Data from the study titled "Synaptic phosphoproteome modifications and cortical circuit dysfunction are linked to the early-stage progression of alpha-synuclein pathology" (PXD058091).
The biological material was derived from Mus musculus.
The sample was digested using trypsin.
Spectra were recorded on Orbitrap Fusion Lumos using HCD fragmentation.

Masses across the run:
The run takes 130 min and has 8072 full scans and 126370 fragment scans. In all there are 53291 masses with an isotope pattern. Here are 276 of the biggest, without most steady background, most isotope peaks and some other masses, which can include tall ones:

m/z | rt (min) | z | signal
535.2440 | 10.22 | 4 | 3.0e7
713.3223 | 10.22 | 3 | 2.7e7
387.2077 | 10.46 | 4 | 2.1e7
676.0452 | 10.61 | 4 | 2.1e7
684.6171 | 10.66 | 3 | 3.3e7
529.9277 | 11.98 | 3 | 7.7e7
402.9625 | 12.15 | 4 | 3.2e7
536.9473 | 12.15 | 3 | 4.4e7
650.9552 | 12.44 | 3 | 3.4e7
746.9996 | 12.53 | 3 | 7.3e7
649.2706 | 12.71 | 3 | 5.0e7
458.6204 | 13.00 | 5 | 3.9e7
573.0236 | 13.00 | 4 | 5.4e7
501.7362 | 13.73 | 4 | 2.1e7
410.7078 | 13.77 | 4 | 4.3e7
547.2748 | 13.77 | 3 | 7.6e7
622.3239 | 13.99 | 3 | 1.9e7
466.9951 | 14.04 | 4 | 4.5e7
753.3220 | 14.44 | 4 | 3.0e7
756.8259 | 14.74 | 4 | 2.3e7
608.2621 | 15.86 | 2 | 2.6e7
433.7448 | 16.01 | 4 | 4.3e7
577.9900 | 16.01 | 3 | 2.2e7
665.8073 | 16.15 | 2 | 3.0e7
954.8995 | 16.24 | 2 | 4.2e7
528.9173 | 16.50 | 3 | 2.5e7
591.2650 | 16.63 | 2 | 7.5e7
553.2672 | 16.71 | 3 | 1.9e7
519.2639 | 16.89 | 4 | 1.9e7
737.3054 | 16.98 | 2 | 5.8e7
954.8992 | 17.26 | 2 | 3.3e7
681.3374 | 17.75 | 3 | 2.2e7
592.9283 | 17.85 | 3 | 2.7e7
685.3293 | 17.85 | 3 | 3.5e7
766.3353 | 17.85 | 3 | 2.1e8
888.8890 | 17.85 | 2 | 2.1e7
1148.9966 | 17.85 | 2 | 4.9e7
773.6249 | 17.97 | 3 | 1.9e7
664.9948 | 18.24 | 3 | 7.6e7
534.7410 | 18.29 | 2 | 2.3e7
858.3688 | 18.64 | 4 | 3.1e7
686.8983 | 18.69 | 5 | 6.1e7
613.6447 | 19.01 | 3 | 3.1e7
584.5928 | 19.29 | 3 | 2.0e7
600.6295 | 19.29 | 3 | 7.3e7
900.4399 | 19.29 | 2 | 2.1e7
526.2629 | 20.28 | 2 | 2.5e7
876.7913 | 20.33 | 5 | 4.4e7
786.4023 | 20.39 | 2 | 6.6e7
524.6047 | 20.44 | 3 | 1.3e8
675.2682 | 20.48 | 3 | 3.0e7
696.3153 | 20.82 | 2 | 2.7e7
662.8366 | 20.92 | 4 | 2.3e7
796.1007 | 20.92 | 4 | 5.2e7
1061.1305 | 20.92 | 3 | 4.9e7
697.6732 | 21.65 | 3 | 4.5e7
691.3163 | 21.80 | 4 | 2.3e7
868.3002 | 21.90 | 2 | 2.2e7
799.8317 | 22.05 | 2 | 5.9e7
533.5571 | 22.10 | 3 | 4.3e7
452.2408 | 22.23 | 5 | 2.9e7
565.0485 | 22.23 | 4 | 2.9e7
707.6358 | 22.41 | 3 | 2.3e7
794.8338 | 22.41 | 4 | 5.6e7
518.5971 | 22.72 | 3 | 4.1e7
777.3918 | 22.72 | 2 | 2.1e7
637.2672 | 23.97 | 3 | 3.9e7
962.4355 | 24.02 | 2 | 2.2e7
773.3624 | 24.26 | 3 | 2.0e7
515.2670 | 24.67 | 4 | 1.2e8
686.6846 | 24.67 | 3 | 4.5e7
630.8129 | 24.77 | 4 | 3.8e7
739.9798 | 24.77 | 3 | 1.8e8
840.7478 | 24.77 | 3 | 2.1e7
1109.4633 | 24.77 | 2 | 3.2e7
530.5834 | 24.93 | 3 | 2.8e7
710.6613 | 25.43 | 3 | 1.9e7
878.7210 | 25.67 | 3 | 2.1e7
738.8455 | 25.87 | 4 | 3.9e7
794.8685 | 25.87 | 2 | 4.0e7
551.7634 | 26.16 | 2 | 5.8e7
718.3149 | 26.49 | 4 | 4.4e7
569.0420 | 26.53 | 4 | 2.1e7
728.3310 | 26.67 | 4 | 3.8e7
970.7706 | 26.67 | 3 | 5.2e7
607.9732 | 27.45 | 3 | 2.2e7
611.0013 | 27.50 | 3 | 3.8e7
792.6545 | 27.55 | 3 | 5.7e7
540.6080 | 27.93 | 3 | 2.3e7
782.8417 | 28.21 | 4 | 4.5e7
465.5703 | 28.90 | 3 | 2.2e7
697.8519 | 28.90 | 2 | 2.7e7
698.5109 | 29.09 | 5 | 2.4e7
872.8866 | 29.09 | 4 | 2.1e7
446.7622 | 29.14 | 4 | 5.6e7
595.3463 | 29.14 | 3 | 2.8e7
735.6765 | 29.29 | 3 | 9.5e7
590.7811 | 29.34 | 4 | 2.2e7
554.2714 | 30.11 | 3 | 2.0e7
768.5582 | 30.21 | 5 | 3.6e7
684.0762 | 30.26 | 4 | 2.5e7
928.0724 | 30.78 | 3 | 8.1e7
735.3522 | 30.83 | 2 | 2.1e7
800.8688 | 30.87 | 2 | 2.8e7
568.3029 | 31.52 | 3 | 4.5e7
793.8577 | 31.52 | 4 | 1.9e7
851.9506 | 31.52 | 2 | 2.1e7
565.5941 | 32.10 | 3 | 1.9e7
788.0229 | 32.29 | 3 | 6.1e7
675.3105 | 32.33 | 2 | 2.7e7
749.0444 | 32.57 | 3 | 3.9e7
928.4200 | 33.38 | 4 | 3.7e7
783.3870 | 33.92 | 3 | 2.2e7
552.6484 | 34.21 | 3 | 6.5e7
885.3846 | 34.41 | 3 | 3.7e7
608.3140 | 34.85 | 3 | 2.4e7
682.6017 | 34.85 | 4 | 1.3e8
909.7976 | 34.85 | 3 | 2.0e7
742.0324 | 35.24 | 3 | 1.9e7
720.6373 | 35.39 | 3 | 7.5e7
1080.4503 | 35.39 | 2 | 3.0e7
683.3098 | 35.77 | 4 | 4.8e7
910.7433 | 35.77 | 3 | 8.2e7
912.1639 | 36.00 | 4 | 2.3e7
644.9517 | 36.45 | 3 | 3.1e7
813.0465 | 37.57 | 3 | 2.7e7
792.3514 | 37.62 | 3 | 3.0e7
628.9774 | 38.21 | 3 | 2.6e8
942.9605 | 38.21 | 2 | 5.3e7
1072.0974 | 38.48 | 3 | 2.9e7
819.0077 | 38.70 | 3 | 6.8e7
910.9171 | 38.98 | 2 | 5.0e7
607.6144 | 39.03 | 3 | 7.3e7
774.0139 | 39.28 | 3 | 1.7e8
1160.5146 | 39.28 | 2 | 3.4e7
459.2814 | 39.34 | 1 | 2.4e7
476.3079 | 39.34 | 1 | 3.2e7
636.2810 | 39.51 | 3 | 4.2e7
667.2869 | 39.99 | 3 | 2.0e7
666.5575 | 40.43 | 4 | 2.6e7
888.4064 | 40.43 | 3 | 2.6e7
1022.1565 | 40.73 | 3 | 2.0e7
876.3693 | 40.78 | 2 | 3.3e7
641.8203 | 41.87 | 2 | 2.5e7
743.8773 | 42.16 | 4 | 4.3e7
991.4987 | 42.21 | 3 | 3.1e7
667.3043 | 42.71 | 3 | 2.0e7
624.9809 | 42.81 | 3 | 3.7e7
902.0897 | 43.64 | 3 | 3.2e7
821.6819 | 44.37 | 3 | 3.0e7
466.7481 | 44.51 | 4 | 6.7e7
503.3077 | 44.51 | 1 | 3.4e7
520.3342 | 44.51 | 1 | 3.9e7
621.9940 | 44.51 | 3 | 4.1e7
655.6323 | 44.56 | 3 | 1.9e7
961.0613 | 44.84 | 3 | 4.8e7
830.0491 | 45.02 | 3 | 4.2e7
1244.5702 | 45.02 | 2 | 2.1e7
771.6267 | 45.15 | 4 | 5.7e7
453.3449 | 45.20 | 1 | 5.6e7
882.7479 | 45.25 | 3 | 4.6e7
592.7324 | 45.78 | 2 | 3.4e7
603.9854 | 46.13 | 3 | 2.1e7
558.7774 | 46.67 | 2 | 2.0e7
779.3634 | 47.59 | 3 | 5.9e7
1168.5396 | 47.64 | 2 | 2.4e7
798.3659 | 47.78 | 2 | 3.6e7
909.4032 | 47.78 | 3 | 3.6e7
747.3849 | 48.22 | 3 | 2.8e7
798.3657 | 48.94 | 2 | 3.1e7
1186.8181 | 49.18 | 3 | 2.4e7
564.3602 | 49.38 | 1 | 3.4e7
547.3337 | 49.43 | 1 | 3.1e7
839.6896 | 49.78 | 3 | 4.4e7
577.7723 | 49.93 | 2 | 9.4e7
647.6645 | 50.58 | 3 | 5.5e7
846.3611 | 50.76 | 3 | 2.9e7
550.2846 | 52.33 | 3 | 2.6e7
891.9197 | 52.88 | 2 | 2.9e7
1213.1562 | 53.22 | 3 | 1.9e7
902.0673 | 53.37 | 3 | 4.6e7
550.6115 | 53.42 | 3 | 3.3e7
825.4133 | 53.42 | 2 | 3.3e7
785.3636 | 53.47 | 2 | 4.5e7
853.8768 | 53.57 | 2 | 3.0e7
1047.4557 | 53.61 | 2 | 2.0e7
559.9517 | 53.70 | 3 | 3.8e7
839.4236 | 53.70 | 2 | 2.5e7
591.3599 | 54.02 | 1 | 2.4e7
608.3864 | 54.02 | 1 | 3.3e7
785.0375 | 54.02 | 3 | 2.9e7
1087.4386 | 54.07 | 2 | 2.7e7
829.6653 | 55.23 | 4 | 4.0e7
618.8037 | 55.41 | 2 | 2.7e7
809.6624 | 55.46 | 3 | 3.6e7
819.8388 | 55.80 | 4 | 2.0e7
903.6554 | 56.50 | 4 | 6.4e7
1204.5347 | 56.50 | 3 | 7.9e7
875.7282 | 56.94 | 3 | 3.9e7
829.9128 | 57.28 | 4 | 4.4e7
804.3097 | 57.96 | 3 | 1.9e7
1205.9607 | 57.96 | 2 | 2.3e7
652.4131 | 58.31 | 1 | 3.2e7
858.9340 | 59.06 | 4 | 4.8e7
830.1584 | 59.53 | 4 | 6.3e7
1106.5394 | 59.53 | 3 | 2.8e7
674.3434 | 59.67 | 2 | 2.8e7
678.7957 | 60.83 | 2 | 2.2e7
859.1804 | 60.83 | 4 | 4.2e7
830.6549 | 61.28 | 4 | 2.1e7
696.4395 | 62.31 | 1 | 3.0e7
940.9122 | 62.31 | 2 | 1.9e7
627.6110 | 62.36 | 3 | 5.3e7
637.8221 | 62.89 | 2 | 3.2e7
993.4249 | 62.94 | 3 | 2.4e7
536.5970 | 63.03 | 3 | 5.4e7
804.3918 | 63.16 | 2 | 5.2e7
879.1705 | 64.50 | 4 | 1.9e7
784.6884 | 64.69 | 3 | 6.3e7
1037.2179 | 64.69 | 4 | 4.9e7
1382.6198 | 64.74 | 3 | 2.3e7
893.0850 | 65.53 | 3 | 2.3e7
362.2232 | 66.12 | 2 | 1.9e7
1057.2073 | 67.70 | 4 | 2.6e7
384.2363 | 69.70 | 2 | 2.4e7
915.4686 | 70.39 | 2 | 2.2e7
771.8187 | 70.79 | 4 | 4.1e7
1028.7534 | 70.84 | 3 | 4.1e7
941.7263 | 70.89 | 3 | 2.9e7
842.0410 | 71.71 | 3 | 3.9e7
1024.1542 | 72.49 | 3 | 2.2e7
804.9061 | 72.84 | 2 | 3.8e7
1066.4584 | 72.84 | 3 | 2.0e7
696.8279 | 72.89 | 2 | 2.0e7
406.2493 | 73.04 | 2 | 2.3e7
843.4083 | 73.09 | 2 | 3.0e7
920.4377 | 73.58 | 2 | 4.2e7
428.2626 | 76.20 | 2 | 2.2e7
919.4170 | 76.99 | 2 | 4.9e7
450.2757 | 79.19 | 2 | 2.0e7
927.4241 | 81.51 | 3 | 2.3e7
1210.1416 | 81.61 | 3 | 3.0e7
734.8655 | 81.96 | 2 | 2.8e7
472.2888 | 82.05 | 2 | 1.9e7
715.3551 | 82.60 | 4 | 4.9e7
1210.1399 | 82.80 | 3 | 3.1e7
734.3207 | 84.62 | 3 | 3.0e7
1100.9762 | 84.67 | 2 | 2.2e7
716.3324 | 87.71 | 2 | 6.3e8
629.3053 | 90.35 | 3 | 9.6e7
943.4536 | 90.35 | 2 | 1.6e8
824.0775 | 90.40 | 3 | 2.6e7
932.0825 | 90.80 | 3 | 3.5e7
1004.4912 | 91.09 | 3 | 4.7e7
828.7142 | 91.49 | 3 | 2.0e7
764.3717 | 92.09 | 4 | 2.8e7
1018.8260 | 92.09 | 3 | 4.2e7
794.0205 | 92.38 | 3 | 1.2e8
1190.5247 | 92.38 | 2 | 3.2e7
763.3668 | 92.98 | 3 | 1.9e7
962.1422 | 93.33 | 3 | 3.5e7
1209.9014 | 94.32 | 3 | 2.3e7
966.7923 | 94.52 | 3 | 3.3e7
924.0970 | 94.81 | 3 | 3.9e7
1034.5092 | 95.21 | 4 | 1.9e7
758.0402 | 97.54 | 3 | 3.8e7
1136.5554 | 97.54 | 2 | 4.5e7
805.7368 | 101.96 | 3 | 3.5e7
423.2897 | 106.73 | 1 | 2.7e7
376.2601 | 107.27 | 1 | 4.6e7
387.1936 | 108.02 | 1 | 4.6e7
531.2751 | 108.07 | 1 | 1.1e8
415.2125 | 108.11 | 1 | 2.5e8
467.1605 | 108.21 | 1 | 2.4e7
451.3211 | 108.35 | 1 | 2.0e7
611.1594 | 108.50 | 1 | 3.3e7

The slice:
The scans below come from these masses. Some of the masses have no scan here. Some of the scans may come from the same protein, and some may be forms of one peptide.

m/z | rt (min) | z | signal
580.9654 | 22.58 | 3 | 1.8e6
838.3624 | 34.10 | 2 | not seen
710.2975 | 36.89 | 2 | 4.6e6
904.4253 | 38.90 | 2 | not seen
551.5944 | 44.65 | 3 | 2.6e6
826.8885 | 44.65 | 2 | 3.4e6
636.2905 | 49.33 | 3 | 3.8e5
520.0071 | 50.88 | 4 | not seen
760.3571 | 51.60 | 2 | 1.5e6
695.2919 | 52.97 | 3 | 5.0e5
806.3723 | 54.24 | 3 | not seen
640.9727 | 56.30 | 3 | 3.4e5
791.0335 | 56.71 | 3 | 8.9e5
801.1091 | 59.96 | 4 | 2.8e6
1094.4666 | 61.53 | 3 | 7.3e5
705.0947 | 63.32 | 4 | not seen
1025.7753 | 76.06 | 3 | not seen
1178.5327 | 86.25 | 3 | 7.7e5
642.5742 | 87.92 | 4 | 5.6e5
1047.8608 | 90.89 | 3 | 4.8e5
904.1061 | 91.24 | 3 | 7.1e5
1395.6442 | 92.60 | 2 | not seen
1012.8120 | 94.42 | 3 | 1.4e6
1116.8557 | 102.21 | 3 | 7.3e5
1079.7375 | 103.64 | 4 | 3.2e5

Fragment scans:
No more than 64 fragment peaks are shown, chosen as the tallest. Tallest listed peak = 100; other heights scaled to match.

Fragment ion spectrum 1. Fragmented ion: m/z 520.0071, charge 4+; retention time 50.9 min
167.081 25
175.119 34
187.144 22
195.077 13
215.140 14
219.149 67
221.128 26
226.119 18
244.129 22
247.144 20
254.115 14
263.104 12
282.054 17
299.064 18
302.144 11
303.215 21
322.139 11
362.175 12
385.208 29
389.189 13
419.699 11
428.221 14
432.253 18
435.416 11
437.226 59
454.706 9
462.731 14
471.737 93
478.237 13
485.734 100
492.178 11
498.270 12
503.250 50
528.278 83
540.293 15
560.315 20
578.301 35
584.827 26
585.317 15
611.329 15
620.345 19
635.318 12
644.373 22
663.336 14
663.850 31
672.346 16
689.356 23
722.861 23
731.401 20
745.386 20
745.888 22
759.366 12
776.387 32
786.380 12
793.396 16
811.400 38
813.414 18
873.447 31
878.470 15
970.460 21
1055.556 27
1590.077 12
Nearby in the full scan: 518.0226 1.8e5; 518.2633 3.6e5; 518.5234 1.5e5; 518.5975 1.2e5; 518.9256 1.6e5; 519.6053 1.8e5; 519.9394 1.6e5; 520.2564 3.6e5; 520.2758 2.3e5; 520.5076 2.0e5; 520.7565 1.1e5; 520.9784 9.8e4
Annotation:
175.119	y1
219.149	a2
244.129	internal DK
247.144	b2
303.215	y2
322.139	internal YSA
362.175	b3
428.221	y7-H2O²⁺
432.253	y3
437.226	y7²⁺
471.737	y8-H3PO4²⁺
528.278	y9-H3PO4²⁺
560.315	y4
584.827	y10-H3PO4²⁺
620.345	y11-H3PO4²⁺
635.318	b5-H2O
663.850	y12-H3PO4²⁺
689.356	y5
745.386	y13-H3PO4²⁺
745.888	y13-H3PO4²⁺+i
759.366	y6-NH3
776.387	y6
793.396	b7-H2O
811.400	b7
873.447	y7
1055.556	y9-H3PO4
Possible peptides: {"FVDKYSALLS(ph)PSEQEKR": 0.99}
From: Arf-GAP with coiled-coil, ANK repeat and PH domain-containing protein 2 (Acap2, Q6ZQK5)

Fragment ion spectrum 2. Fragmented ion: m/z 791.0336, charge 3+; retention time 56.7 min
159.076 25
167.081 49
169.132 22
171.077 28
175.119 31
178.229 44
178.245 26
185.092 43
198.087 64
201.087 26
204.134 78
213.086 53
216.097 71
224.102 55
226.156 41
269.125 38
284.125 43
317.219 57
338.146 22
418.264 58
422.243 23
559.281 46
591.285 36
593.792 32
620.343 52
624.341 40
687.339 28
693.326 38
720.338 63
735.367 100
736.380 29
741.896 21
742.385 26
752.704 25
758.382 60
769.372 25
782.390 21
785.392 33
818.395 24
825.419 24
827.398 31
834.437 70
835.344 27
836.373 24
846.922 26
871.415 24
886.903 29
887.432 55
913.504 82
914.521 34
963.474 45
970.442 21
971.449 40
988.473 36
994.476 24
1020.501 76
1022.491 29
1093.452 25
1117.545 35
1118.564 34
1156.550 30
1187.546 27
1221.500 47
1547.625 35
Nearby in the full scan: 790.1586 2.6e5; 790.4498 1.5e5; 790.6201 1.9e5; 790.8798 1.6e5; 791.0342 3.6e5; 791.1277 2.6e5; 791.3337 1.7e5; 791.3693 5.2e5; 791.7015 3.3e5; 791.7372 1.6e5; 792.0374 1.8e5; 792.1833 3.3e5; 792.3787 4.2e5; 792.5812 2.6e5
Annotation:
159.076	internal SA
198.087	b3-H2O
201.087	internal AE
204.134	y2
216.097	b3
269.125	b4-H2O
284.125	internal PGE
317.219	y3
418.264	y4
559.281	y11²⁺
593.792	y12-H3PO4²⁺
620.343	y6
687.339	b8
720.338	b16-H3PO4²⁺
735.367	y7
758.382	b9
827.398	b18-H3PO4²⁺
834.437	y8
887.432	b10
963.474	y9
971.449	b11-NH3
988.473	b11
1020.501	y10
1117.545	y11
1156.550	b13-H3PO4
Possible peptides: {"AGSASQGKAETVS(ph)PGEVDAMTLGK": 0.99}
From: G protein-regulated inducer of neurite outgrowth 1 (Gprin1, Q3UNH4)

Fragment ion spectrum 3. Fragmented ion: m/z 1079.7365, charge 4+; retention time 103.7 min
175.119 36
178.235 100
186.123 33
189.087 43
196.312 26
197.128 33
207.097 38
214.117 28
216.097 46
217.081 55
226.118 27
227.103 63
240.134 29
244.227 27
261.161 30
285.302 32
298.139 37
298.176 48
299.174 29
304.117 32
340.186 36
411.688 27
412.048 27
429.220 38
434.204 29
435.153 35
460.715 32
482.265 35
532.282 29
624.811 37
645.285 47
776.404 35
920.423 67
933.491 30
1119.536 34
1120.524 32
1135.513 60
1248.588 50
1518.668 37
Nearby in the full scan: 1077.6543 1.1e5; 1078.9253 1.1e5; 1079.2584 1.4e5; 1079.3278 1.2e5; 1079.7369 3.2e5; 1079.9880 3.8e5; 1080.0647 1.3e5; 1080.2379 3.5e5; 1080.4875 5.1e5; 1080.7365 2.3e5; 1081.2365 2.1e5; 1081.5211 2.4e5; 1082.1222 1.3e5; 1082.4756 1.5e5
Annotation:
189.087	y2-H2O
207.097	y2
298.176	b3
304.117	y3-H2O
340.186	internal PEL
429.220	b4
435.153	y4-H2O
482.265	internal PELAA
645.285	b6
920.423	b8
1135.513	b10
1248.588	b11
1518.668	b14-H3PO4
Possible peptides: {"SPLMSEFQSQISS(ph)NPELAAIFESIQKDSSSTNLESMDTS": 0.10, "SPLMSEFQSQISSNPELAAIFESIQKDSSSTNLES(ph)MDTS": 0.10, "SPLMSEFQSQISSNPELAAIFES(ph)IQKDSSSTNLESMDTS": 0.05, "SPLMSEFQSQISSNPELAAIFESIQKDSSS(ph)TNLESMDTS": 0.05}
Same sequence; the site is what is uncertain.
From: Cullin-associated NEDD8-dissociated protein 1 (Cand1, Q6ZQ38), if the peptide is right

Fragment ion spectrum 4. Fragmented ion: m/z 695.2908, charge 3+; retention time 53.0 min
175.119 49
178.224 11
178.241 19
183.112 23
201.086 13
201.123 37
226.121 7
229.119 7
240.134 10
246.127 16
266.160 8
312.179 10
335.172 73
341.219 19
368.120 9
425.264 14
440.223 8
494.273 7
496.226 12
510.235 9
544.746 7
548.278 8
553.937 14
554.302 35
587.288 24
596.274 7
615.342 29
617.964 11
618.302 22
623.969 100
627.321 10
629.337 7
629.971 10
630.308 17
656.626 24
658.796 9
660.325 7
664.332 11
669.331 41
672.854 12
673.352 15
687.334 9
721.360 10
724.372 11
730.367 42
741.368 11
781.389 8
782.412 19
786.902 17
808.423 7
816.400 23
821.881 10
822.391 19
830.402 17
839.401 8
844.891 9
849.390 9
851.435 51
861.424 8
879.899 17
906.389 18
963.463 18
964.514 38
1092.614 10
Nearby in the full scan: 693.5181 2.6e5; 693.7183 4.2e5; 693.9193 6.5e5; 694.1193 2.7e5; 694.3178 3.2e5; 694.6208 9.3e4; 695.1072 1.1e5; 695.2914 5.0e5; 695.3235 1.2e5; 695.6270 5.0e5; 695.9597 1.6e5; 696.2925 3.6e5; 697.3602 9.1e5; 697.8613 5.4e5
Annotation:
175.119	y1
201.123	a2
229.119	b2
266.160	internal HK
312.179	y2
335.172	y5²⁺
368.120	a3
425.264	y3
494.273	internal DHKL
554.302	y4
587.288	y9-NH3²⁺
615.342	y10-H3PO4²⁺
664.332	y10²⁺
669.331	y5
672.854	y11-H3PO4²⁺
673.352	y11-H3PO4²⁺+i
730.367	y12-H3PO4²⁺
782.412	y6
844.891	y13²⁺
851.435	y7-H3PO4
906.389	b15-H3PO4²⁺
964.514	y8-H3PO4
1092.614	y9-H3PO4
Possible peptides: {"EVS(ph)MDDHKLS(ph)LDELHR": 0.99}
From: Sodium/potassium-transporting ATPase subunit alpha-1 (Atp1a1, Q8VDN2)

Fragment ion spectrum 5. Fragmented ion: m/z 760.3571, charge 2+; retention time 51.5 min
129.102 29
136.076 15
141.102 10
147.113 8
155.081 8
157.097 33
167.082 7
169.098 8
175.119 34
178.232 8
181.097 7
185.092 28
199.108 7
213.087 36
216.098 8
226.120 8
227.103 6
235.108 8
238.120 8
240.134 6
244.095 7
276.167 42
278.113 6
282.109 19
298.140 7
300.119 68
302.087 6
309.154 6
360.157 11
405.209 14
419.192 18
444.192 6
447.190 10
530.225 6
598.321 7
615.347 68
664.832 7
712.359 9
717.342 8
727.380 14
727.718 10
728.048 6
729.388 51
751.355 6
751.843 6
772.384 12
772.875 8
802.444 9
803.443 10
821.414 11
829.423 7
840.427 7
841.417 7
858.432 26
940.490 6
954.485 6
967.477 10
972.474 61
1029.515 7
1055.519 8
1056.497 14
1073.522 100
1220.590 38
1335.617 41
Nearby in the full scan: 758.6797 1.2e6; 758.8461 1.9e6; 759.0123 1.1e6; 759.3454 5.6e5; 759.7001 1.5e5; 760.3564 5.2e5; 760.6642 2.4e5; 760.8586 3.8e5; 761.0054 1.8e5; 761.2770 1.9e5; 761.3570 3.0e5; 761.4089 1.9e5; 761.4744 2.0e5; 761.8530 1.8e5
Annotation:
157.097	a2
167.082	b2-H2O
175.119	y1
185.092	b2
213.087	internal PD
216.098	internal TN
244.095	internal NE
276.167	y2
282.109	b3-H2O
300.119	b3
360.157	internal PDF
405.209	y3
419.192	a4
447.190	b4
530.225	b5-H2O
598.321	y5-NH3
615.347	y5
712.359	y6-NH3
729.388	y6
751.355	precursor-H2O²⁺
751.843	precursor-NH3²⁺
840.427	y7-H2O
858.432	y7
972.474	y8
1055.519	y9-H2O
1056.497	y9-NH3
1073.522	y9
1220.590	y10
1335.617	y11
Possible peptides: {"SPDFTNENPLETR": 0.99}
From: Sodium/potassium-transporting ATPase subunit alpha-1 (Atp1a1, Q8VDN2)

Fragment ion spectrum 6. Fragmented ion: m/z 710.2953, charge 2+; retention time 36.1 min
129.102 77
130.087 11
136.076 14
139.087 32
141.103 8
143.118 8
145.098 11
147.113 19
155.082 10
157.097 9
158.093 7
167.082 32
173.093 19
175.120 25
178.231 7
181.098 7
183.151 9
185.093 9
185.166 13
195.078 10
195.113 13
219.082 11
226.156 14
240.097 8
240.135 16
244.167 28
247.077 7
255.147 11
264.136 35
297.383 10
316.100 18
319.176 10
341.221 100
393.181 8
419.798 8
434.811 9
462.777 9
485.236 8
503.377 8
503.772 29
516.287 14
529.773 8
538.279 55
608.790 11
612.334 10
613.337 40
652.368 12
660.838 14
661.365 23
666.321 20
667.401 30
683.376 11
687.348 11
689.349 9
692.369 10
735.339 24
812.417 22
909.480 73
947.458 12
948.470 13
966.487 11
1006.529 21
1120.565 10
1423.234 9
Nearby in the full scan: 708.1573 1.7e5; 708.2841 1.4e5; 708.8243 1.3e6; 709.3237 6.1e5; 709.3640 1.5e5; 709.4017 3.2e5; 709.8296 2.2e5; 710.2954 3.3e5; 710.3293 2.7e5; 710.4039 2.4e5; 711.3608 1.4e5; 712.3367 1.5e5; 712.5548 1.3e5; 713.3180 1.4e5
Annotation:
129.102	y1-H2O
130.087	y1-NH3
147.113	y1
219.082	a2
226.156	y2-H2O
244.167	y2
247.077	b2
316.100	b3-H3PO4
341.221	y3
503.772	y10²⁺
538.279	y11-H3PO4²⁺
683.376	y7
812.417	y8
909.480	y9
1006.529	y10
Possible peptides: {"DMS(ph)PPEGDVAPPK": 0.99}
From: Capping protein inhibiting regulator of actin like (Cracdl, E9Q3M9)

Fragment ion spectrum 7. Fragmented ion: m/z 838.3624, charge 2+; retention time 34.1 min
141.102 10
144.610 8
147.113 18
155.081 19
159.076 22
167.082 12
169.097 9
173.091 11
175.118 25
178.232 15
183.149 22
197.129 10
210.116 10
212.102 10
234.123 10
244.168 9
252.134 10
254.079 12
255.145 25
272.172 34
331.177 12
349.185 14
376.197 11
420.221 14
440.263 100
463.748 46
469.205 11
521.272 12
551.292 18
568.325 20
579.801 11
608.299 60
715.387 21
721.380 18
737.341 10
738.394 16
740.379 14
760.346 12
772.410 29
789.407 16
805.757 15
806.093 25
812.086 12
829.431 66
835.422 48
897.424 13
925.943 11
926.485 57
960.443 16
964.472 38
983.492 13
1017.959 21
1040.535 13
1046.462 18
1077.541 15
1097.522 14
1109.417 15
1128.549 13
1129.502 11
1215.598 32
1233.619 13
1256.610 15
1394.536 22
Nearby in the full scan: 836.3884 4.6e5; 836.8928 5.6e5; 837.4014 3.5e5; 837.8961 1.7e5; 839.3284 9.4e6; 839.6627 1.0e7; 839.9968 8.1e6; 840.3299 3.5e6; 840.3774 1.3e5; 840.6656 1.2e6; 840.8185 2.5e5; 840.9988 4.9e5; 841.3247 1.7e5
Annotation:
159.076	b2
175.118	y1
212.102	b3-H2O
331.177	y3-H2O
349.185	y3
420.221	y4
521.272	y5
608.299	y6
721.380	y7
835.422	y8
964.472	y9
1077.541	y10
1233.619	y12-H3PO4
Possible peptides: {"ASADS(ph)SLENLSTASSR": 0.60, "ASADSS(ph)LENLSTASSR": 0.35}
Same sequence; the site is what is uncertain.
From: RAS protein activator like 2 (Rasal2, E9PW37)

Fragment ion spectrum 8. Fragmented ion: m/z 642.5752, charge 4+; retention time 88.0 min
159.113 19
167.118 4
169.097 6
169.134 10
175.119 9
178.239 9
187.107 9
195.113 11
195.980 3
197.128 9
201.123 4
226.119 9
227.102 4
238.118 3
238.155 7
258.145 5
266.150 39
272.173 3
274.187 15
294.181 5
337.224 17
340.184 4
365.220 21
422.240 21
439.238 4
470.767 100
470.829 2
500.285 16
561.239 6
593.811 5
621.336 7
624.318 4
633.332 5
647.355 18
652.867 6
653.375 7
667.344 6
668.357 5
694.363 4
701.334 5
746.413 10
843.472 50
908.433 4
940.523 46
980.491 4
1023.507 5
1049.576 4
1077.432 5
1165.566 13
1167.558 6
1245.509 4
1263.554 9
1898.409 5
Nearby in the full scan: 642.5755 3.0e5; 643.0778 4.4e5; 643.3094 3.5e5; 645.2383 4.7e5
Annotation:
159.113	a2
167.118	internal PP-CO
169.097	b2-H2O
169.134	internal VP-CO
175.119	y1
187.107	b2
195.113	internal PP
197.128	internal VP
226.119	internal PQ
227.102	internal PE
258.145	b3
266.150	internal APP
274.187	y2
294.181	internal VPP
365.220	internal PPAV
422.240	y7²⁺
470.767	y8²⁺
500.285	y4
647.355	y5
652.867	y12²⁺
653.375	y12²⁺+i
667.344	internal PPVFPE
746.413	y6
843.472	y7
940.523	y8
1023.507	b11-H3PO4
1165.566	b13-H3PO4
1263.554	b13
Possible peptides: {"SVATGPMT(ph)PQAAAPPAVPPVFPEVR": 0.65, "SVAT(ph)GPMTPQAAAPPAVPPVFPEVR": 0.20}
Same sequence; the site is what is uncertain.
From: G protein-regulated inducer of neurite outgrowth 1 (Gprin1, Q3UNH4)

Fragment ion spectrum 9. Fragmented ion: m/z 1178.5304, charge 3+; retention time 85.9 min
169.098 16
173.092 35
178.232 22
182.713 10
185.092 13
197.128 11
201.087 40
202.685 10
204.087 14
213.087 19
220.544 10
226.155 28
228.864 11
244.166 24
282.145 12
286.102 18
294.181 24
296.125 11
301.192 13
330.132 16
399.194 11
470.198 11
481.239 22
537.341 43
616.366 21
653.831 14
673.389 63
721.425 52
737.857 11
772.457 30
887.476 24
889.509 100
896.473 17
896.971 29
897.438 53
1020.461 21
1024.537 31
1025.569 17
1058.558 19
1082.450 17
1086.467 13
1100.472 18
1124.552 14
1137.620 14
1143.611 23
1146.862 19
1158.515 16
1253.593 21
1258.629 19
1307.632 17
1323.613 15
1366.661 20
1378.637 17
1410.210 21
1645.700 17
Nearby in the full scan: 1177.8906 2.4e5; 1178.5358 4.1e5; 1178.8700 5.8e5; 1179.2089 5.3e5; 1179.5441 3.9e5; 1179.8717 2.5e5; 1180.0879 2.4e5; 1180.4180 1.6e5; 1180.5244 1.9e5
Annotation:
173.092	a2
201.087	b2
330.132	b3
616.366	y6
673.389	y7
772.457	y8
887.476	y9
896.473	y17²⁺
896.971	y17²⁺+i
1024.537	y10
1137.620	y11
Possible peptides: {"AEETGMSSEDDGLPRS(ph)PPEMSLLHDVGPGTTIK": 0.45, "AEETGMS(ph)SEDDGLPRSPPEMSLLHDVGPGTTIK": 0.15, "AEETGMSS(ph)EDDGLPRSPPEMSLLHDVGPGTTIK": 0.15, "AEET(ph)GMSSEDDGLPRSPPEMSLLHDVGPGTTIK": 0.05}
Same sequence; the site is what is uncertain.
From: Capping protein inhibiting regulator of actin like (Cracdl, E9Q3M9)

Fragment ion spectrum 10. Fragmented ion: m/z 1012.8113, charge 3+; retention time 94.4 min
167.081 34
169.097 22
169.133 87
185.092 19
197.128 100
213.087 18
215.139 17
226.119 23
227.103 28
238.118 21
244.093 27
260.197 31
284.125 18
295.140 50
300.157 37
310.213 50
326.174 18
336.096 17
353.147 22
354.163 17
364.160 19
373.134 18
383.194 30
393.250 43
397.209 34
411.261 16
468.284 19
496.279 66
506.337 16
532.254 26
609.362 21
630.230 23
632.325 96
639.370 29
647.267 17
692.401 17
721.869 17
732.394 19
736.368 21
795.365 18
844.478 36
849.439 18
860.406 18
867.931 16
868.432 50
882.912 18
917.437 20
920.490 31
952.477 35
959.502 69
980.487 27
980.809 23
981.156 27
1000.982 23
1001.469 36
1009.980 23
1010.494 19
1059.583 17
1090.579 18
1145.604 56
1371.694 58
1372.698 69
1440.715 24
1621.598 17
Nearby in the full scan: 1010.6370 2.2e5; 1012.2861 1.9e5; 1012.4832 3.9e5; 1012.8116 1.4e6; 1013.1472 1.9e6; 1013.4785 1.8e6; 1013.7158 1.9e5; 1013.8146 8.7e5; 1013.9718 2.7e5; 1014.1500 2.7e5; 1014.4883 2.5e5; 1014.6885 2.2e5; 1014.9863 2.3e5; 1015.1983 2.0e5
Annotation:
260.197	y2
284.125	internal DPA
300.157	b3
310.213	internal LPV
326.174	internal DLP
336.096	internal PAS(ph)
373.134	internal NEE
397.209	b4
411.261	internal PVIT
468.284	a5
496.279	b5
609.362	b6
632.325	y5
639.370	internal PVITID
692.401	b7-H2O
844.478	y7
959.502	y8
1145.604	y10
1371.694	y12
1372.698	y12+i
1440.715	y13-H3PO4
Possible peptides: {"ADLPVITIDPAS(ph)PQS(ph)PESVDLVNEELK": 0.70, "ADLPVIT(ph)IDPASPQS(ph)PESVDLVNEELK": 0.10, "ADLPVIT(ph)IDPAS(ph)PQSPESVDLVNEELK": 0.05}
Same sequence; the site is what is uncertain.
From: Sodium/hydrogen exchanger 1 (Slc9a1, Q61165)

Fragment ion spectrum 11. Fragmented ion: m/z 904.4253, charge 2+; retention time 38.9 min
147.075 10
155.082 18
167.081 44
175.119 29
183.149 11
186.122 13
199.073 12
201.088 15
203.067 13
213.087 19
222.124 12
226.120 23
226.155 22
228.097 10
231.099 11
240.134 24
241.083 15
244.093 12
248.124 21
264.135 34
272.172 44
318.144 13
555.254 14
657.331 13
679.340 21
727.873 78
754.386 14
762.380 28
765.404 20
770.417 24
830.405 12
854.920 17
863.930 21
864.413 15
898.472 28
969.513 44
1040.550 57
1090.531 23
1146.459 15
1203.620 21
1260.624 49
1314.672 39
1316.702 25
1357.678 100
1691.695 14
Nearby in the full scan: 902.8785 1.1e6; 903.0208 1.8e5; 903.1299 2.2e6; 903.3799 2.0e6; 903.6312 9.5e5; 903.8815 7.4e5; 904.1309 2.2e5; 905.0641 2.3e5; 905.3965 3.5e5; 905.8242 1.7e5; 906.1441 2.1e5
Annotation:
155.082	internal PG
175.119	y1
272.172	y2
318.144	internal PGY
679.340	y14²⁺
727.873	y15²⁺
762.380	y16-H3PO4²⁺
770.417	y8
898.472	y9
969.513	y10
1040.550	y11
1203.620	y12
1260.624	y13
1357.678	y14
Possible peptides: {"SVS(ph)PPGYAAQTAASPAPR": 0.75, "S(ph)VSPPGYAAQTAASPAPR": 0.20}
Same sequence; the site is what is uncertain.
From: Adenylate cyclase type 5 (Adcy5, P84309)

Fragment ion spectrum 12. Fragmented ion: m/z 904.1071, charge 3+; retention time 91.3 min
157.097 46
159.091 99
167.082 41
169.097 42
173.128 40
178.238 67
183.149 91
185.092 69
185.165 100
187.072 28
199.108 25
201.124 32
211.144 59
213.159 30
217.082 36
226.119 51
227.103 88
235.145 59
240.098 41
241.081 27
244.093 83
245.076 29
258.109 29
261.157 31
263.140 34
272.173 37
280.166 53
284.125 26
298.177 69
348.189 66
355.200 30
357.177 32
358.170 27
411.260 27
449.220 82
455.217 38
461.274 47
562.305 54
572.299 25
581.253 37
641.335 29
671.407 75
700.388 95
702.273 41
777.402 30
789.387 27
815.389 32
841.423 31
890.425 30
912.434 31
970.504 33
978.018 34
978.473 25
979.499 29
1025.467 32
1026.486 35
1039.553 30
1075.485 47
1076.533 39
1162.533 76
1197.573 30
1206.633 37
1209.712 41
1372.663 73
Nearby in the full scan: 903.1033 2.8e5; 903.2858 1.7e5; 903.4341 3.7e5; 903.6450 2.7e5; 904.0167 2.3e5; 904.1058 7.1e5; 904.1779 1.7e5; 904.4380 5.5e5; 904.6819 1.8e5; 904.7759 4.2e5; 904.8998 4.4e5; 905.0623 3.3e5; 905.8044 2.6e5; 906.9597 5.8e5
Annotation:
159.091	imm(W)
235.145	a2
261.157	y2
263.140	b2
280.166	internal PLS-H2O
298.177	internal PLS
348.189	y3
411.260	internal PILS
449.220	b3
455.217	internal DEPI
461.274	y4
562.305	b4
671.407	y6
702.273	internal PLSC(cam)DE
815.389	y14²⁺
1025.467	y17²⁺
1162.533	y10
1372.663	y12
Possible peptides: {"YVWLVYEQEQPLSC(cam)DEPILSNK": 0.99}
From: Phosphatidylethanolamine-binding protein 1 (Pebp1, P70296)

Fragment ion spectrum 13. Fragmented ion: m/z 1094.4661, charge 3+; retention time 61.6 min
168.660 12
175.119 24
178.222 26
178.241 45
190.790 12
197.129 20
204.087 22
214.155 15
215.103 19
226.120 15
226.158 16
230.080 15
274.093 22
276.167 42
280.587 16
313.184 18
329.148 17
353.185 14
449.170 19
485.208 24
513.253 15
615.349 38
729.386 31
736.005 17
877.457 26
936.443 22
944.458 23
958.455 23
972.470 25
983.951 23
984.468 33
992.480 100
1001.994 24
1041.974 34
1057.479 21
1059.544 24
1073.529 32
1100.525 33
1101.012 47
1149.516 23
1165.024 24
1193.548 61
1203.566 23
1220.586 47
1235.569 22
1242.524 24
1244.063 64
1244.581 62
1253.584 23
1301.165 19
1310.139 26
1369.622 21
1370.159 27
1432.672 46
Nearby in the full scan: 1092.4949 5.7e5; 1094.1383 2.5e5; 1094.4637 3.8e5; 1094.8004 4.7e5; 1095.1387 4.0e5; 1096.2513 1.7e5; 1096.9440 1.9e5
Annotation:
175.119	y1
215.103	b2
226.120	internal PQ
276.167	y2
329.148	b3
485.208	b5-H3PO4
615.349	y5
729.386	y6
972.470	y8
983.951	y16-H2O²⁺
992.480	y17-H3PO4²⁺
1073.529	y9
1100.525	y19-H3PO4²⁺
1149.516	y19²⁺
1165.024	y20-H3PO4²⁺
1193.548	y21-H3PO4²⁺
1203.566	y10-NH3
1220.586	y10
1242.524	y21²⁺
1244.063	y22-H3PO4²⁺
1432.672	y12
Possible peptides: {"VDNS(ph)SLTGESEPQTRS(ph)PDFTNENPLETR as its M+1 isotope": 0.45, "VDNSS(ph)LTGESEPQTRS(ph)PDFTNENPLETR as its M+1 isotope": 0.45}
Same sequence; the site is what is uncertain.
From: Sodium/potassium-transporting ATPase subunit alpha-1 (Atp1a1, Q8VDN2)

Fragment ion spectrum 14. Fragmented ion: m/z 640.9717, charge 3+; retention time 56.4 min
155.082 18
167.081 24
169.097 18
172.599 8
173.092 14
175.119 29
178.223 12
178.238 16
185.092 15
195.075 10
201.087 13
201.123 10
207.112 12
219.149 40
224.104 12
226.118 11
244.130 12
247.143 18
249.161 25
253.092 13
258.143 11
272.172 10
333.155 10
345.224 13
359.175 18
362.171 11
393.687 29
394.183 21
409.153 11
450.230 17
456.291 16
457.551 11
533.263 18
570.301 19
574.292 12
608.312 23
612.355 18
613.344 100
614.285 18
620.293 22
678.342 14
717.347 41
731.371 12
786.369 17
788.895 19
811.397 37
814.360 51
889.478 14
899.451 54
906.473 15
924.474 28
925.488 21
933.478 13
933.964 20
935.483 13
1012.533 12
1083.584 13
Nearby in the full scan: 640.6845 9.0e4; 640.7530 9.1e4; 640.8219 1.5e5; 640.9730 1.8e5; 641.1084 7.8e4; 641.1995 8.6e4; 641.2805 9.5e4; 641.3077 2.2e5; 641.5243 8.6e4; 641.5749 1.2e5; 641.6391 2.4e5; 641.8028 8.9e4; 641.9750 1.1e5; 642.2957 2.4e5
Against scan 1, this peptide measures about 156.11 Da lighter. Shared peaks include scan 1's b2, b3 and b7. Shifted by that mass, divided by the ion's charge: that scan's y5 to 533.263 (y4 here), y6 to 620.293 (y5 here), y7 to 717.347 (y6 here), y7²⁺ to 359.175 (y6²⁺ here).
Annotation:
167.081	internal PS-H2O
185.092	internal PS
219.149	a2
244.130	internal DK
247.143	b2
258.143	y2-H2O
359.175	y6²⁺
362.171	b3
393.687	y7-H3PO4²⁺
450.230	y8-H3PO4²⁺
533.263	y4
608.312	precursor-H3PO4³⁺
620.293	y5
717.347	y6
731.371	y13-H3PO4²⁺
786.369	y7-H3PO4
788.895	y14-H3PO4²⁺
811.397	b7
814.360	b14-H2O²⁺
899.451	y8-H3PO4
906.473	b8-H2O
924.474	b8
1012.533	y9-H3PO4
1083.584	y10-H3PO4
Possible peptides: {"FVDKYSALLS(ph)PSEQEK": 0.99}
From: Arf-GAP with coiled-coil, ANK repeat and PH domain-containing protein 2 (Acap2, Q6ZQK5)

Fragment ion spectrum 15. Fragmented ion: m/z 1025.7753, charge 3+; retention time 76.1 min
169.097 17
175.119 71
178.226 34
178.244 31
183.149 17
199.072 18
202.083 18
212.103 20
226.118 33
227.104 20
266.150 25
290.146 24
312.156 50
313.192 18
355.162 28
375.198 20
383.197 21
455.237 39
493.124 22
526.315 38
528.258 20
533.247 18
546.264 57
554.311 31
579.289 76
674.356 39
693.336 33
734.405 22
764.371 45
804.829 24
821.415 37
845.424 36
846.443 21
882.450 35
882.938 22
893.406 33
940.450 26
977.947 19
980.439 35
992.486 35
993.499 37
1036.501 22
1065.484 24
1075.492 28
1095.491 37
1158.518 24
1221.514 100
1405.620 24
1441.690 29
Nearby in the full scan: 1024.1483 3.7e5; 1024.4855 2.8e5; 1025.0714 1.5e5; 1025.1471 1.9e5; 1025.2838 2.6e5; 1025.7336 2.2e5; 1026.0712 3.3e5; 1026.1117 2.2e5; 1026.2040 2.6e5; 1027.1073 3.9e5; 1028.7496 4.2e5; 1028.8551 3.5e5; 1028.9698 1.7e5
Annotation:
175.119	y1
199.072	b2-H2O
290.146	y5²⁺
312.156	b3-H2O
355.162	internal PDAA
375.198	y3
383.197	b4-H2O
579.289	y5
693.336	y6
764.371	y7
893.406	y8
940.450	b10
980.439	y9
1095.491	y10
1221.514	y12-H3PO4
Possible peptides: {"ESLAQGPDAATADELSSLGS(ph)DSEANGFAER": 0.85}
From: TBC1 domain family member 10A (Tbc1d10a, P58802)

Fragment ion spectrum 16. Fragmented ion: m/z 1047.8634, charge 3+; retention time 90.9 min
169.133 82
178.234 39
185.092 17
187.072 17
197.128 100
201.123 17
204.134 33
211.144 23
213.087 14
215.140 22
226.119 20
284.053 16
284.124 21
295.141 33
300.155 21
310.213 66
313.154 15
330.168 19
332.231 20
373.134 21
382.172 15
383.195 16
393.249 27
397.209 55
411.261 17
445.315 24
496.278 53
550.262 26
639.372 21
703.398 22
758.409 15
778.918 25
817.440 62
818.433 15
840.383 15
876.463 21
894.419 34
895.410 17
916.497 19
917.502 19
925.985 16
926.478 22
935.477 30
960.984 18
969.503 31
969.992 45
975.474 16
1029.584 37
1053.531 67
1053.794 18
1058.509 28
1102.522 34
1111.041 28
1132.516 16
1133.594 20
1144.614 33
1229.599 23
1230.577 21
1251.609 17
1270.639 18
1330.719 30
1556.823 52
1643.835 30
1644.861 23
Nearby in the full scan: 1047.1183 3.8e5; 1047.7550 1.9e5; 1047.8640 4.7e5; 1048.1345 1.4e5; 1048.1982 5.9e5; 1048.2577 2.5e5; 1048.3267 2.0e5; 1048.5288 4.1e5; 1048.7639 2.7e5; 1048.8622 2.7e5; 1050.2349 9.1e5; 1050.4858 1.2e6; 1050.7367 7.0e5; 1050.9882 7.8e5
Annotation:
187.072	b2
204.134	y2
284.124	internal DPA
300.155	b3
310.213	internal LPV
330.168	internal TID
332.231	y3
373.134	internal NEE
397.209	b4
411.261	internal PVIT
445.315	y4
496.278	b5
639.372	internal PVITID
703.398	y6
778.918	y14²⁺
817.440	y7
916.497	y8
917.502	y8+i
925.985	y17-H3PO4²⁺
926.478	y17-H3PO4²⁺+i
969.503	y18-H3PO4²⁺
1029.584	y9
1053.531	y20-H3PO4²⁺
1102.522	y20²⁺
1111.041	y21-H3PO4²⁺
1144.614	y10
1330.719	y12
1556.823	y14
Possible peptides: {"ADLPVITIDPASPQS(ph)PESVDLVNEELKGK": 0.55, "ADLPVITIDPAS(ph)PQSPESVDLVNEELKGK": 0.45}
Same sequence; the site is what is uncertain.
From: Sodium/hydrogen exchanger 1 (Slc9a1, Q61165)

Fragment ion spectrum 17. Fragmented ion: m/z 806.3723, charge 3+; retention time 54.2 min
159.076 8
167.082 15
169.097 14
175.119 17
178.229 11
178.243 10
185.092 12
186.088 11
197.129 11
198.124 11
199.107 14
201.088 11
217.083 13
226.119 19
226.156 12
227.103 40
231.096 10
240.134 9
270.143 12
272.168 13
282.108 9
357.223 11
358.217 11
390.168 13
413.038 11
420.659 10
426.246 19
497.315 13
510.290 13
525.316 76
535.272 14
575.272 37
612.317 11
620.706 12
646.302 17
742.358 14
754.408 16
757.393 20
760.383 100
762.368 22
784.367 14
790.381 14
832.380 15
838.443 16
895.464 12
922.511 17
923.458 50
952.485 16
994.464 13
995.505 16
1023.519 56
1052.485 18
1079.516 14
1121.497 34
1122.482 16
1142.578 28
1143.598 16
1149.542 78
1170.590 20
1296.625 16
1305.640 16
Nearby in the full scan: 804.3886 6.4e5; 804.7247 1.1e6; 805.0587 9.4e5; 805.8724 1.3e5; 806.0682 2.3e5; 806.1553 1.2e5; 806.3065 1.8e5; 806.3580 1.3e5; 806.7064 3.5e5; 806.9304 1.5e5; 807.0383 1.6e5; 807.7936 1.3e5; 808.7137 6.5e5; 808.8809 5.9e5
Annotation:
159.076	internal GT
167.082	internal PS-H2O
185.092	internal PS
186.088	internal GQ
197.129	internal VP
198.124	internal PQ-CO
199.107	internal PE-CO
217.083	internal SE
226.119	internal PQ
227.103	internal PE
357.223	b3
390.168	internal PEY
426.246	b4-H3PO4
525.316	b5-H3PO4
535.272	y5
575.272	y10²⁺
646.302	y6-NH3
760.383	y7
838.443	b8-H3PO4
895.464	b9-H3PO4
923.458	y8
1023.519	b10-H3PO4
1052.485	y9
1121.497	b10
1122.482	y20-NH3²⁺
1149.542	y10
1170.590	b11-H3PO4
1296.625	y11
Possible peptides: {"RTVS(ph)VPSEGQFPEYPQEGTTK": 0.95}
From: RAS protein activator like 2 (Rasal2, E9PW37)

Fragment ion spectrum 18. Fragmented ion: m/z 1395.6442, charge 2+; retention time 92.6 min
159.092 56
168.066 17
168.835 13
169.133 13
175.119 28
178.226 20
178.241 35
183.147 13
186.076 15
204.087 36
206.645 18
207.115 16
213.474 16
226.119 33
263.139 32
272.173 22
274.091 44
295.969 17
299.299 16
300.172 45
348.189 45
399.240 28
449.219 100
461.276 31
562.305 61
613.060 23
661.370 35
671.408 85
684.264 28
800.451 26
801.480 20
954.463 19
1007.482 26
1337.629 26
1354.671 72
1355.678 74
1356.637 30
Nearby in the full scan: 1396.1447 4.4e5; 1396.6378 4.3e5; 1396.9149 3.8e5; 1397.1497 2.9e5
Compared with scan 12, the neutral mass is about 79.97 Da heavier. The peaks in common include that scan's b2, b3, b4, y3, y4 and y6.
Annotation:
159.092	imm(W)
226.119	internal QP
263.139	b2
300.172	internal WL
348.189	y3
399.240	internal VWL
449.219	b3
461.276	y4
562.305	b4
661.370	b5
671.408	y6
800.451	y7
1354.671	y12-H3PO4
1355.678	y12-H3PO4+i
Possible peptides: {"YVWLVYEQEQPLS(ph)C(cam)DEPILSNK": 0.90}
From: Phosphatidylethanolamine-binding protein 1 (Pebp1, P70296)

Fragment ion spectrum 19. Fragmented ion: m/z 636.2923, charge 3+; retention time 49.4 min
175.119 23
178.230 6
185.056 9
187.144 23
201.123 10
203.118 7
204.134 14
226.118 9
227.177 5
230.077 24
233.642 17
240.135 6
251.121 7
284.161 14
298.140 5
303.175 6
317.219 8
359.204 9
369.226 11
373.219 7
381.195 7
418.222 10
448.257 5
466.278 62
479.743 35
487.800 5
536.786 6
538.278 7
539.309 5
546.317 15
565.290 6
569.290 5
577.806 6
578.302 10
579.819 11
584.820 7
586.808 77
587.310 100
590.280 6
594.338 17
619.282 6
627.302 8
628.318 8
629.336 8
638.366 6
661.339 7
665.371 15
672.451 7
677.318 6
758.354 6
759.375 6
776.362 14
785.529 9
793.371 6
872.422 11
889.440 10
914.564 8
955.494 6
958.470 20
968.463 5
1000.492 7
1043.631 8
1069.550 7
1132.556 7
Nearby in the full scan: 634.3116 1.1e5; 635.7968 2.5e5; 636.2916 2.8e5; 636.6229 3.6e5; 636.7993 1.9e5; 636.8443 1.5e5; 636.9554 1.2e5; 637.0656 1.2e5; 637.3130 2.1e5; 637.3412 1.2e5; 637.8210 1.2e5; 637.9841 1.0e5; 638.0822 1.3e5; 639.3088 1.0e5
Annotation:
175.119	y1
226.118	internal GAP
230.077	b2
233.642	y4²⁺
369.226	y3
448.257	internal FTKA
466.278	y4
594.338	y6
665.371	y7
677.318	b6
1132.556	y11-H3PO4
Possible peptides: {"DNFTKAPS(ph)WDAGAPPPR": 0.85}
From: G protein-regulated inducer of neurite outgrowth 1 (Gprin1, Q3UNH4)

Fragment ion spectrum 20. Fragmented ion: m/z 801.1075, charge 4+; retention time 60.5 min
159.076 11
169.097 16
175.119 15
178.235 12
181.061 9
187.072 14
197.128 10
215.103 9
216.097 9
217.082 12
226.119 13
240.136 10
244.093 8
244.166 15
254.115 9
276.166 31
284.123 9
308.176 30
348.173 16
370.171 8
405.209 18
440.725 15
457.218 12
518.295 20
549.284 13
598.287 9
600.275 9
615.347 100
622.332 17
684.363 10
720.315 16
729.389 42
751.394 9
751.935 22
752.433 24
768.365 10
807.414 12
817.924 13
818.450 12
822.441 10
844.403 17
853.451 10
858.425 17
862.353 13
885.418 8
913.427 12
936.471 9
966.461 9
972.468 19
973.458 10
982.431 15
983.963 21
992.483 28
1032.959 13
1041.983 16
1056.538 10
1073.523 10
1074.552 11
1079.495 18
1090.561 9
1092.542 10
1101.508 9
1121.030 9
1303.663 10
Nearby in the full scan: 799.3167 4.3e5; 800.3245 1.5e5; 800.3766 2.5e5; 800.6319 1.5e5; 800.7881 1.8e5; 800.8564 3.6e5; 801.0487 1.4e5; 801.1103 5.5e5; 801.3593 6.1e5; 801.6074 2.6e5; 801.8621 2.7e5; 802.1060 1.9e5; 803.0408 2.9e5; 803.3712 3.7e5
Annotation:
175.119	y1
215.103	b2
276.166	y2
308.176	y5²⁺
405.209	y3
518.295	y4
598.287	b6-H2O
615.347	y5
729.389	y6
858.425	y7
972.468	y8
992.483	y17-H3PO4²⁺
1032.959	y17-NH3²⁺
1073.523	y9
Possible peptides: {"VDNSSLTGESEPQTRS(ph)PDFTNENPLETR as its M+1 isotope": 0.70, "VDNSSLTGESEPQT(ph)RSPDFTNENPLETR as its M+1 isotope": 0.10}
Same sequence; the site is what is uncertain.
From: Sodium/potassium-transporting ATPase subunit alpha-1 (Atp1a1, Q8VDN2), if the peptide is right

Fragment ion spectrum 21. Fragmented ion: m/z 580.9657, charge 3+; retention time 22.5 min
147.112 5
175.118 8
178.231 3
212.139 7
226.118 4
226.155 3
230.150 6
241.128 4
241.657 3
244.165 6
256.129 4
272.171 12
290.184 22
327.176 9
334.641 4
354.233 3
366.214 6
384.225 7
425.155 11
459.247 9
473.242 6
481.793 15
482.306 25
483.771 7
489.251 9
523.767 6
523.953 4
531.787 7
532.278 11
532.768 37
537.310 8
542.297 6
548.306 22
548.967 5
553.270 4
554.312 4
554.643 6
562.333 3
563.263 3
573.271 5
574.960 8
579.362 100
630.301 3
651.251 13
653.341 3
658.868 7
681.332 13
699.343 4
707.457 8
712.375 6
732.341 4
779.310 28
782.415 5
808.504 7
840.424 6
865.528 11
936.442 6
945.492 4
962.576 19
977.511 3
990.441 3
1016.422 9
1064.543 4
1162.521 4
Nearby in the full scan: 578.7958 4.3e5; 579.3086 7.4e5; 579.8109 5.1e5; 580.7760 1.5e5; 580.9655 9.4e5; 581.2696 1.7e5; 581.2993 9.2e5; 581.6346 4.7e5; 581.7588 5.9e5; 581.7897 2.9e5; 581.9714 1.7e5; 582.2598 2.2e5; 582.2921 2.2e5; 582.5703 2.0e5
Annotation:
175.118	y1
212.139	internal TK-H2O
226.118	internal QP
226.155	internal KP
230.150	internal TK
241.128	b2-NH3
241.657	y4²⁺
256.129	internal PGT
272.171	y2
290.184	y5²⁺
327.176	b3-H3PO4
354.233	y6²⁺
384.225	internal PGTK
425.155	b3
481.793	y9²⁺
482.306	y4
537.310	y10-NH3²⁺
548.306	precursor-H3PO4³⁺
553.270	b5-H3PO4
562.333	y5-NH3
574.960	precursor-H2O³⁺
579.362	y5
630.301	b11²⁺
651.251	b5
658.868	y12²⁺
681.332	b6-H3PO4
707.457	y6
779.310	b6
808.504	y7
865.528	y8
936.442	b9-H3PO4
962.576	y9
1016.422	b9-H2O
1064.543	b10-H3PO4
1162.521	b10
Possible peptides: {"TRS(ph)PEQPGTKPPLPR": 0.90, "T(ph)RSPEQPGTKPPLPR": 0.05}
Same sequence; the site is what is uncertain.
From: Capping protein inhibiting regulator of actin like (Cracdl, E9Q3M9)

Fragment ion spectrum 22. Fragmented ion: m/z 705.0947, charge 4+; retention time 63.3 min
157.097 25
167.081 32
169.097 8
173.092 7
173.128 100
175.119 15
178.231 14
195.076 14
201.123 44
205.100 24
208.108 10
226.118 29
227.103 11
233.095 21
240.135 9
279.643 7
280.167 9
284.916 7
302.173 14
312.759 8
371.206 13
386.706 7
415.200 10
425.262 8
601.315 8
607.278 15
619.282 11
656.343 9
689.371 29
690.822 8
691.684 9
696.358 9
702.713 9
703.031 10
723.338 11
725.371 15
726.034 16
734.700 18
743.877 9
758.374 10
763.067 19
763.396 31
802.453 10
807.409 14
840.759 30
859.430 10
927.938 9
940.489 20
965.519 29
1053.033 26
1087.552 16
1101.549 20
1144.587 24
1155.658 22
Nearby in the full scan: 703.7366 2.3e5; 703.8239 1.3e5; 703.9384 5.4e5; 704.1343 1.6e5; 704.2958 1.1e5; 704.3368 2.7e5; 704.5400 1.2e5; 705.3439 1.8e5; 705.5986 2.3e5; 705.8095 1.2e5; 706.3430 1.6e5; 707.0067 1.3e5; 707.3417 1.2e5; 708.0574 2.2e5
Annotation:
173.128	a2
175.119	y1
201.123	b2
302.173	b3
415.200	b4-H2O
425.262	y3
689.371	y5
802.453	y6
965.519	y7
1053.033	y17²⁺
1087.552	y18-H3PO4²⁺
Possible peptides: {"TVTMIS(ph)PEDEQKGEKVYLYTHLR": 0.90}
From: Uncharacterized protein KIAA0513 (Kiaa0513, Q8R0A7)

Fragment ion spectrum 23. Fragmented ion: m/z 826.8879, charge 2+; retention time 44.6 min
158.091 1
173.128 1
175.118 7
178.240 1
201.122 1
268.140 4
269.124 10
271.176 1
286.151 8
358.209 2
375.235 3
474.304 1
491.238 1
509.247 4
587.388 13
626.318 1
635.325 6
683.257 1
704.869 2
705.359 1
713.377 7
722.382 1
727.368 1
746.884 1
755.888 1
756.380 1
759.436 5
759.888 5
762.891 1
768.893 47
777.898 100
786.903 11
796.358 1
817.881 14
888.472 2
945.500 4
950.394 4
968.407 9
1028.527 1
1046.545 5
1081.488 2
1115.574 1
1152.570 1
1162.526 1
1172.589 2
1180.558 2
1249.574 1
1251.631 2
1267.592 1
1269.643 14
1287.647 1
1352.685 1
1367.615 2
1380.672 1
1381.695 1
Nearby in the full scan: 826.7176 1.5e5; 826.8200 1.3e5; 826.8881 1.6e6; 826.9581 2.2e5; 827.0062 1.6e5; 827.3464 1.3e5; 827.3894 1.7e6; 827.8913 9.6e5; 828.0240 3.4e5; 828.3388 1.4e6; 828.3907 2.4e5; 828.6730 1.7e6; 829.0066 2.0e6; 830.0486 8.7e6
Annotation:
158.091	y1-NH3
173.128	internal SL-CO
175.118	y1
201.122	internal SL
268.140	b2-H2O
269.124	b2-NH3
271.176	y2-NH3
286.151	b2
358.209	y3-NH3
375.235	y3
474.304	y4
509.247	b5-H3PO4
587.388	y5
635.325	y13-H3PO4²⁺
713.377	y14-H3PO4²⁺
759.436	y7
777.898	precursor-H3PO4²⁺
796.358	b8-H3PO4
817.881	precursor-H2O²⁺
888.472	y8
945.500	y9
968.407	b10-H3PO4
1028.527	y10-H2O
1046.545	y10
1081.488	b11-H3PO4
1115.574	y11-H3PO4
1172.589	y12-H3PO4
1180.558	b12-H3PO4
1267.592	b13-H3PO4
1269.643	y13-H3PO4
1367.615	y13
1380.672	b14-H3PO4
Possible peptides: {"ERPGS(ph)TGEGDLVSLR": 0.95}
From: G protein-regulated inducer of neurite outgrowth 1 (Gprin1, Q3UNH4)

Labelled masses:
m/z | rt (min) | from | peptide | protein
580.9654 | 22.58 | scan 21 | TRS(ph)PEQPGTKPPLPR (site uncertain) | Cracdl
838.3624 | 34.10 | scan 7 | ASADS(ph)SLENLSTASSR (site uncertain) | Rasal2
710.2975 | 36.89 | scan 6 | DMS(ph)PPEGDVAPPK | Cracdl
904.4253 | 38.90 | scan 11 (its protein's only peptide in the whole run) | SVS(ph)PPGYAAQTAASPAPR (site uncertain) | Adcy5 (rests on one peptide)
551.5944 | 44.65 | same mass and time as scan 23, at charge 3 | ERPGS(ph)TGEGDLVSLR | Gprin1
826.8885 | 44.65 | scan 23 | ERPGS(ph)TGEGDLVSLR | Gprin1
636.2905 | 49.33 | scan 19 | DNFTKAPS(ph)WDAGAPPPR | Gprin1
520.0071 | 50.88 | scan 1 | FVDKYSALLS(ph)PSEQEKR | Acap2
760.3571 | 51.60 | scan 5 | SPDFTNENPLETR | Atp1a1
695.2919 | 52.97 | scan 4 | EVS(ph)MDDHKLS(ph)LDELHR | Atp1a1
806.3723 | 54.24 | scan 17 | RTVS(ph)VPSEGQFPEYPQEGTTK | Rasal2
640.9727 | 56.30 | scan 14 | FVDKYSALLS(ph)PSEQEK | Acap2
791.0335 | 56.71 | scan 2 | AGSASQGKAETVS(ph)PGEVDAMTLGK | Gprin1
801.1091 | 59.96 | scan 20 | VDNSSLTGESEPQTRS(ph)PDFTNENPLETR as its M+1 isotope (uncertain) | Atp1a1, if the peptide is right
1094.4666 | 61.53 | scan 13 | VDNS(ph)SLTGESEPQTRS(ph)PDFTNENPLETR as its M+1 isotope (site uncertain) | Atp1a1
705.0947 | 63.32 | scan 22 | TVTMIS(ph)PEDEQKGEKVYLYTHLR | Kiaa0513
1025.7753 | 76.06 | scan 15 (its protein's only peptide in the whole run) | ESLAQGPDAATADELSSLGS(ph)DSEANGFAER | Tbc1d10a (rests on one peptide)
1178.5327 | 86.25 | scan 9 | AEETGMSSEDDGLPRS(ph)PPEMSLLHDVGPGTTIK (site uncertain) | Cracdl
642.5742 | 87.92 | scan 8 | SVATGPMT(ph)PQAAAPPAVPPVFPEVR (site uncertain) | Gprin1
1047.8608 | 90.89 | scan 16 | ADLPVITIDPASPQS(ph)PESVDLVNEELKGK (site uncertain) | Slc9a1
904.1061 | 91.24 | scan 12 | YVWLVYEQEQPLSC(cam)DEPILSNK | Pebp1
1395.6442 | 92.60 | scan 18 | YVWLVYEQEQPLS(ph)C(cam)DEPILSNK | Pebp1
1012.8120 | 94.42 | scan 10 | ADLPVITIDPAS(ph)PQS(ph)PESVDLVNEELK (site uncertain) | Slc9a1
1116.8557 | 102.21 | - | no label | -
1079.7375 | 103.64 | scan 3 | SPLMSEFQSQISS(ph)NPELAAIFESIQKDSSSTNLESMDTS (only a guess) | Cand1, if the peptide is right

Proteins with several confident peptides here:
- Scans 1 and 14: 2 peptides of Arf-GAP with coiled-coil, ANK repeat and PH domain-containing protein 2 (Acap2, Q6ZQK5). These scans cover residues 512-528 of its 770 residues.
- Scans 2, 8, 19 and 23: 4 peptides of G protein-regulated inducer of neurite outgrowth 1 (Gprin1, Q3UNH4). These scans cover residues 215-229, 483-506, 707-723 and 788-812 of its 932 residues.
- Scans 4, 5 and 13: 3 peptides of Sodium/potassium-transporting ATPase subunit alpha-1 (Atp1a1, Q8VDN2). These scans cover residues 38-53 and 213-240 of its 1023 residues. Scan 20 may belong here too.
- Scans 6, 9 and 21: 3 peptides of Capping protein inhibiting regulator of actin like (Cracdl, E9Q3M9). These scans cover residues 147-179, 505-517 and 959-973 of its 1175 residues.
- Scans 7 and 17: 2 peptides of RAS protein activator like 2 (Rasal2, E9PW37). These scans cover residues 130-150 and 945-960 of its 1286 residues.
- Scans 10 and 16: 2 peptides of Sodium/hydrogen exchanger 1 (Slc9a1, Q61165). These scans cover residues 716-744 of its 820 residues.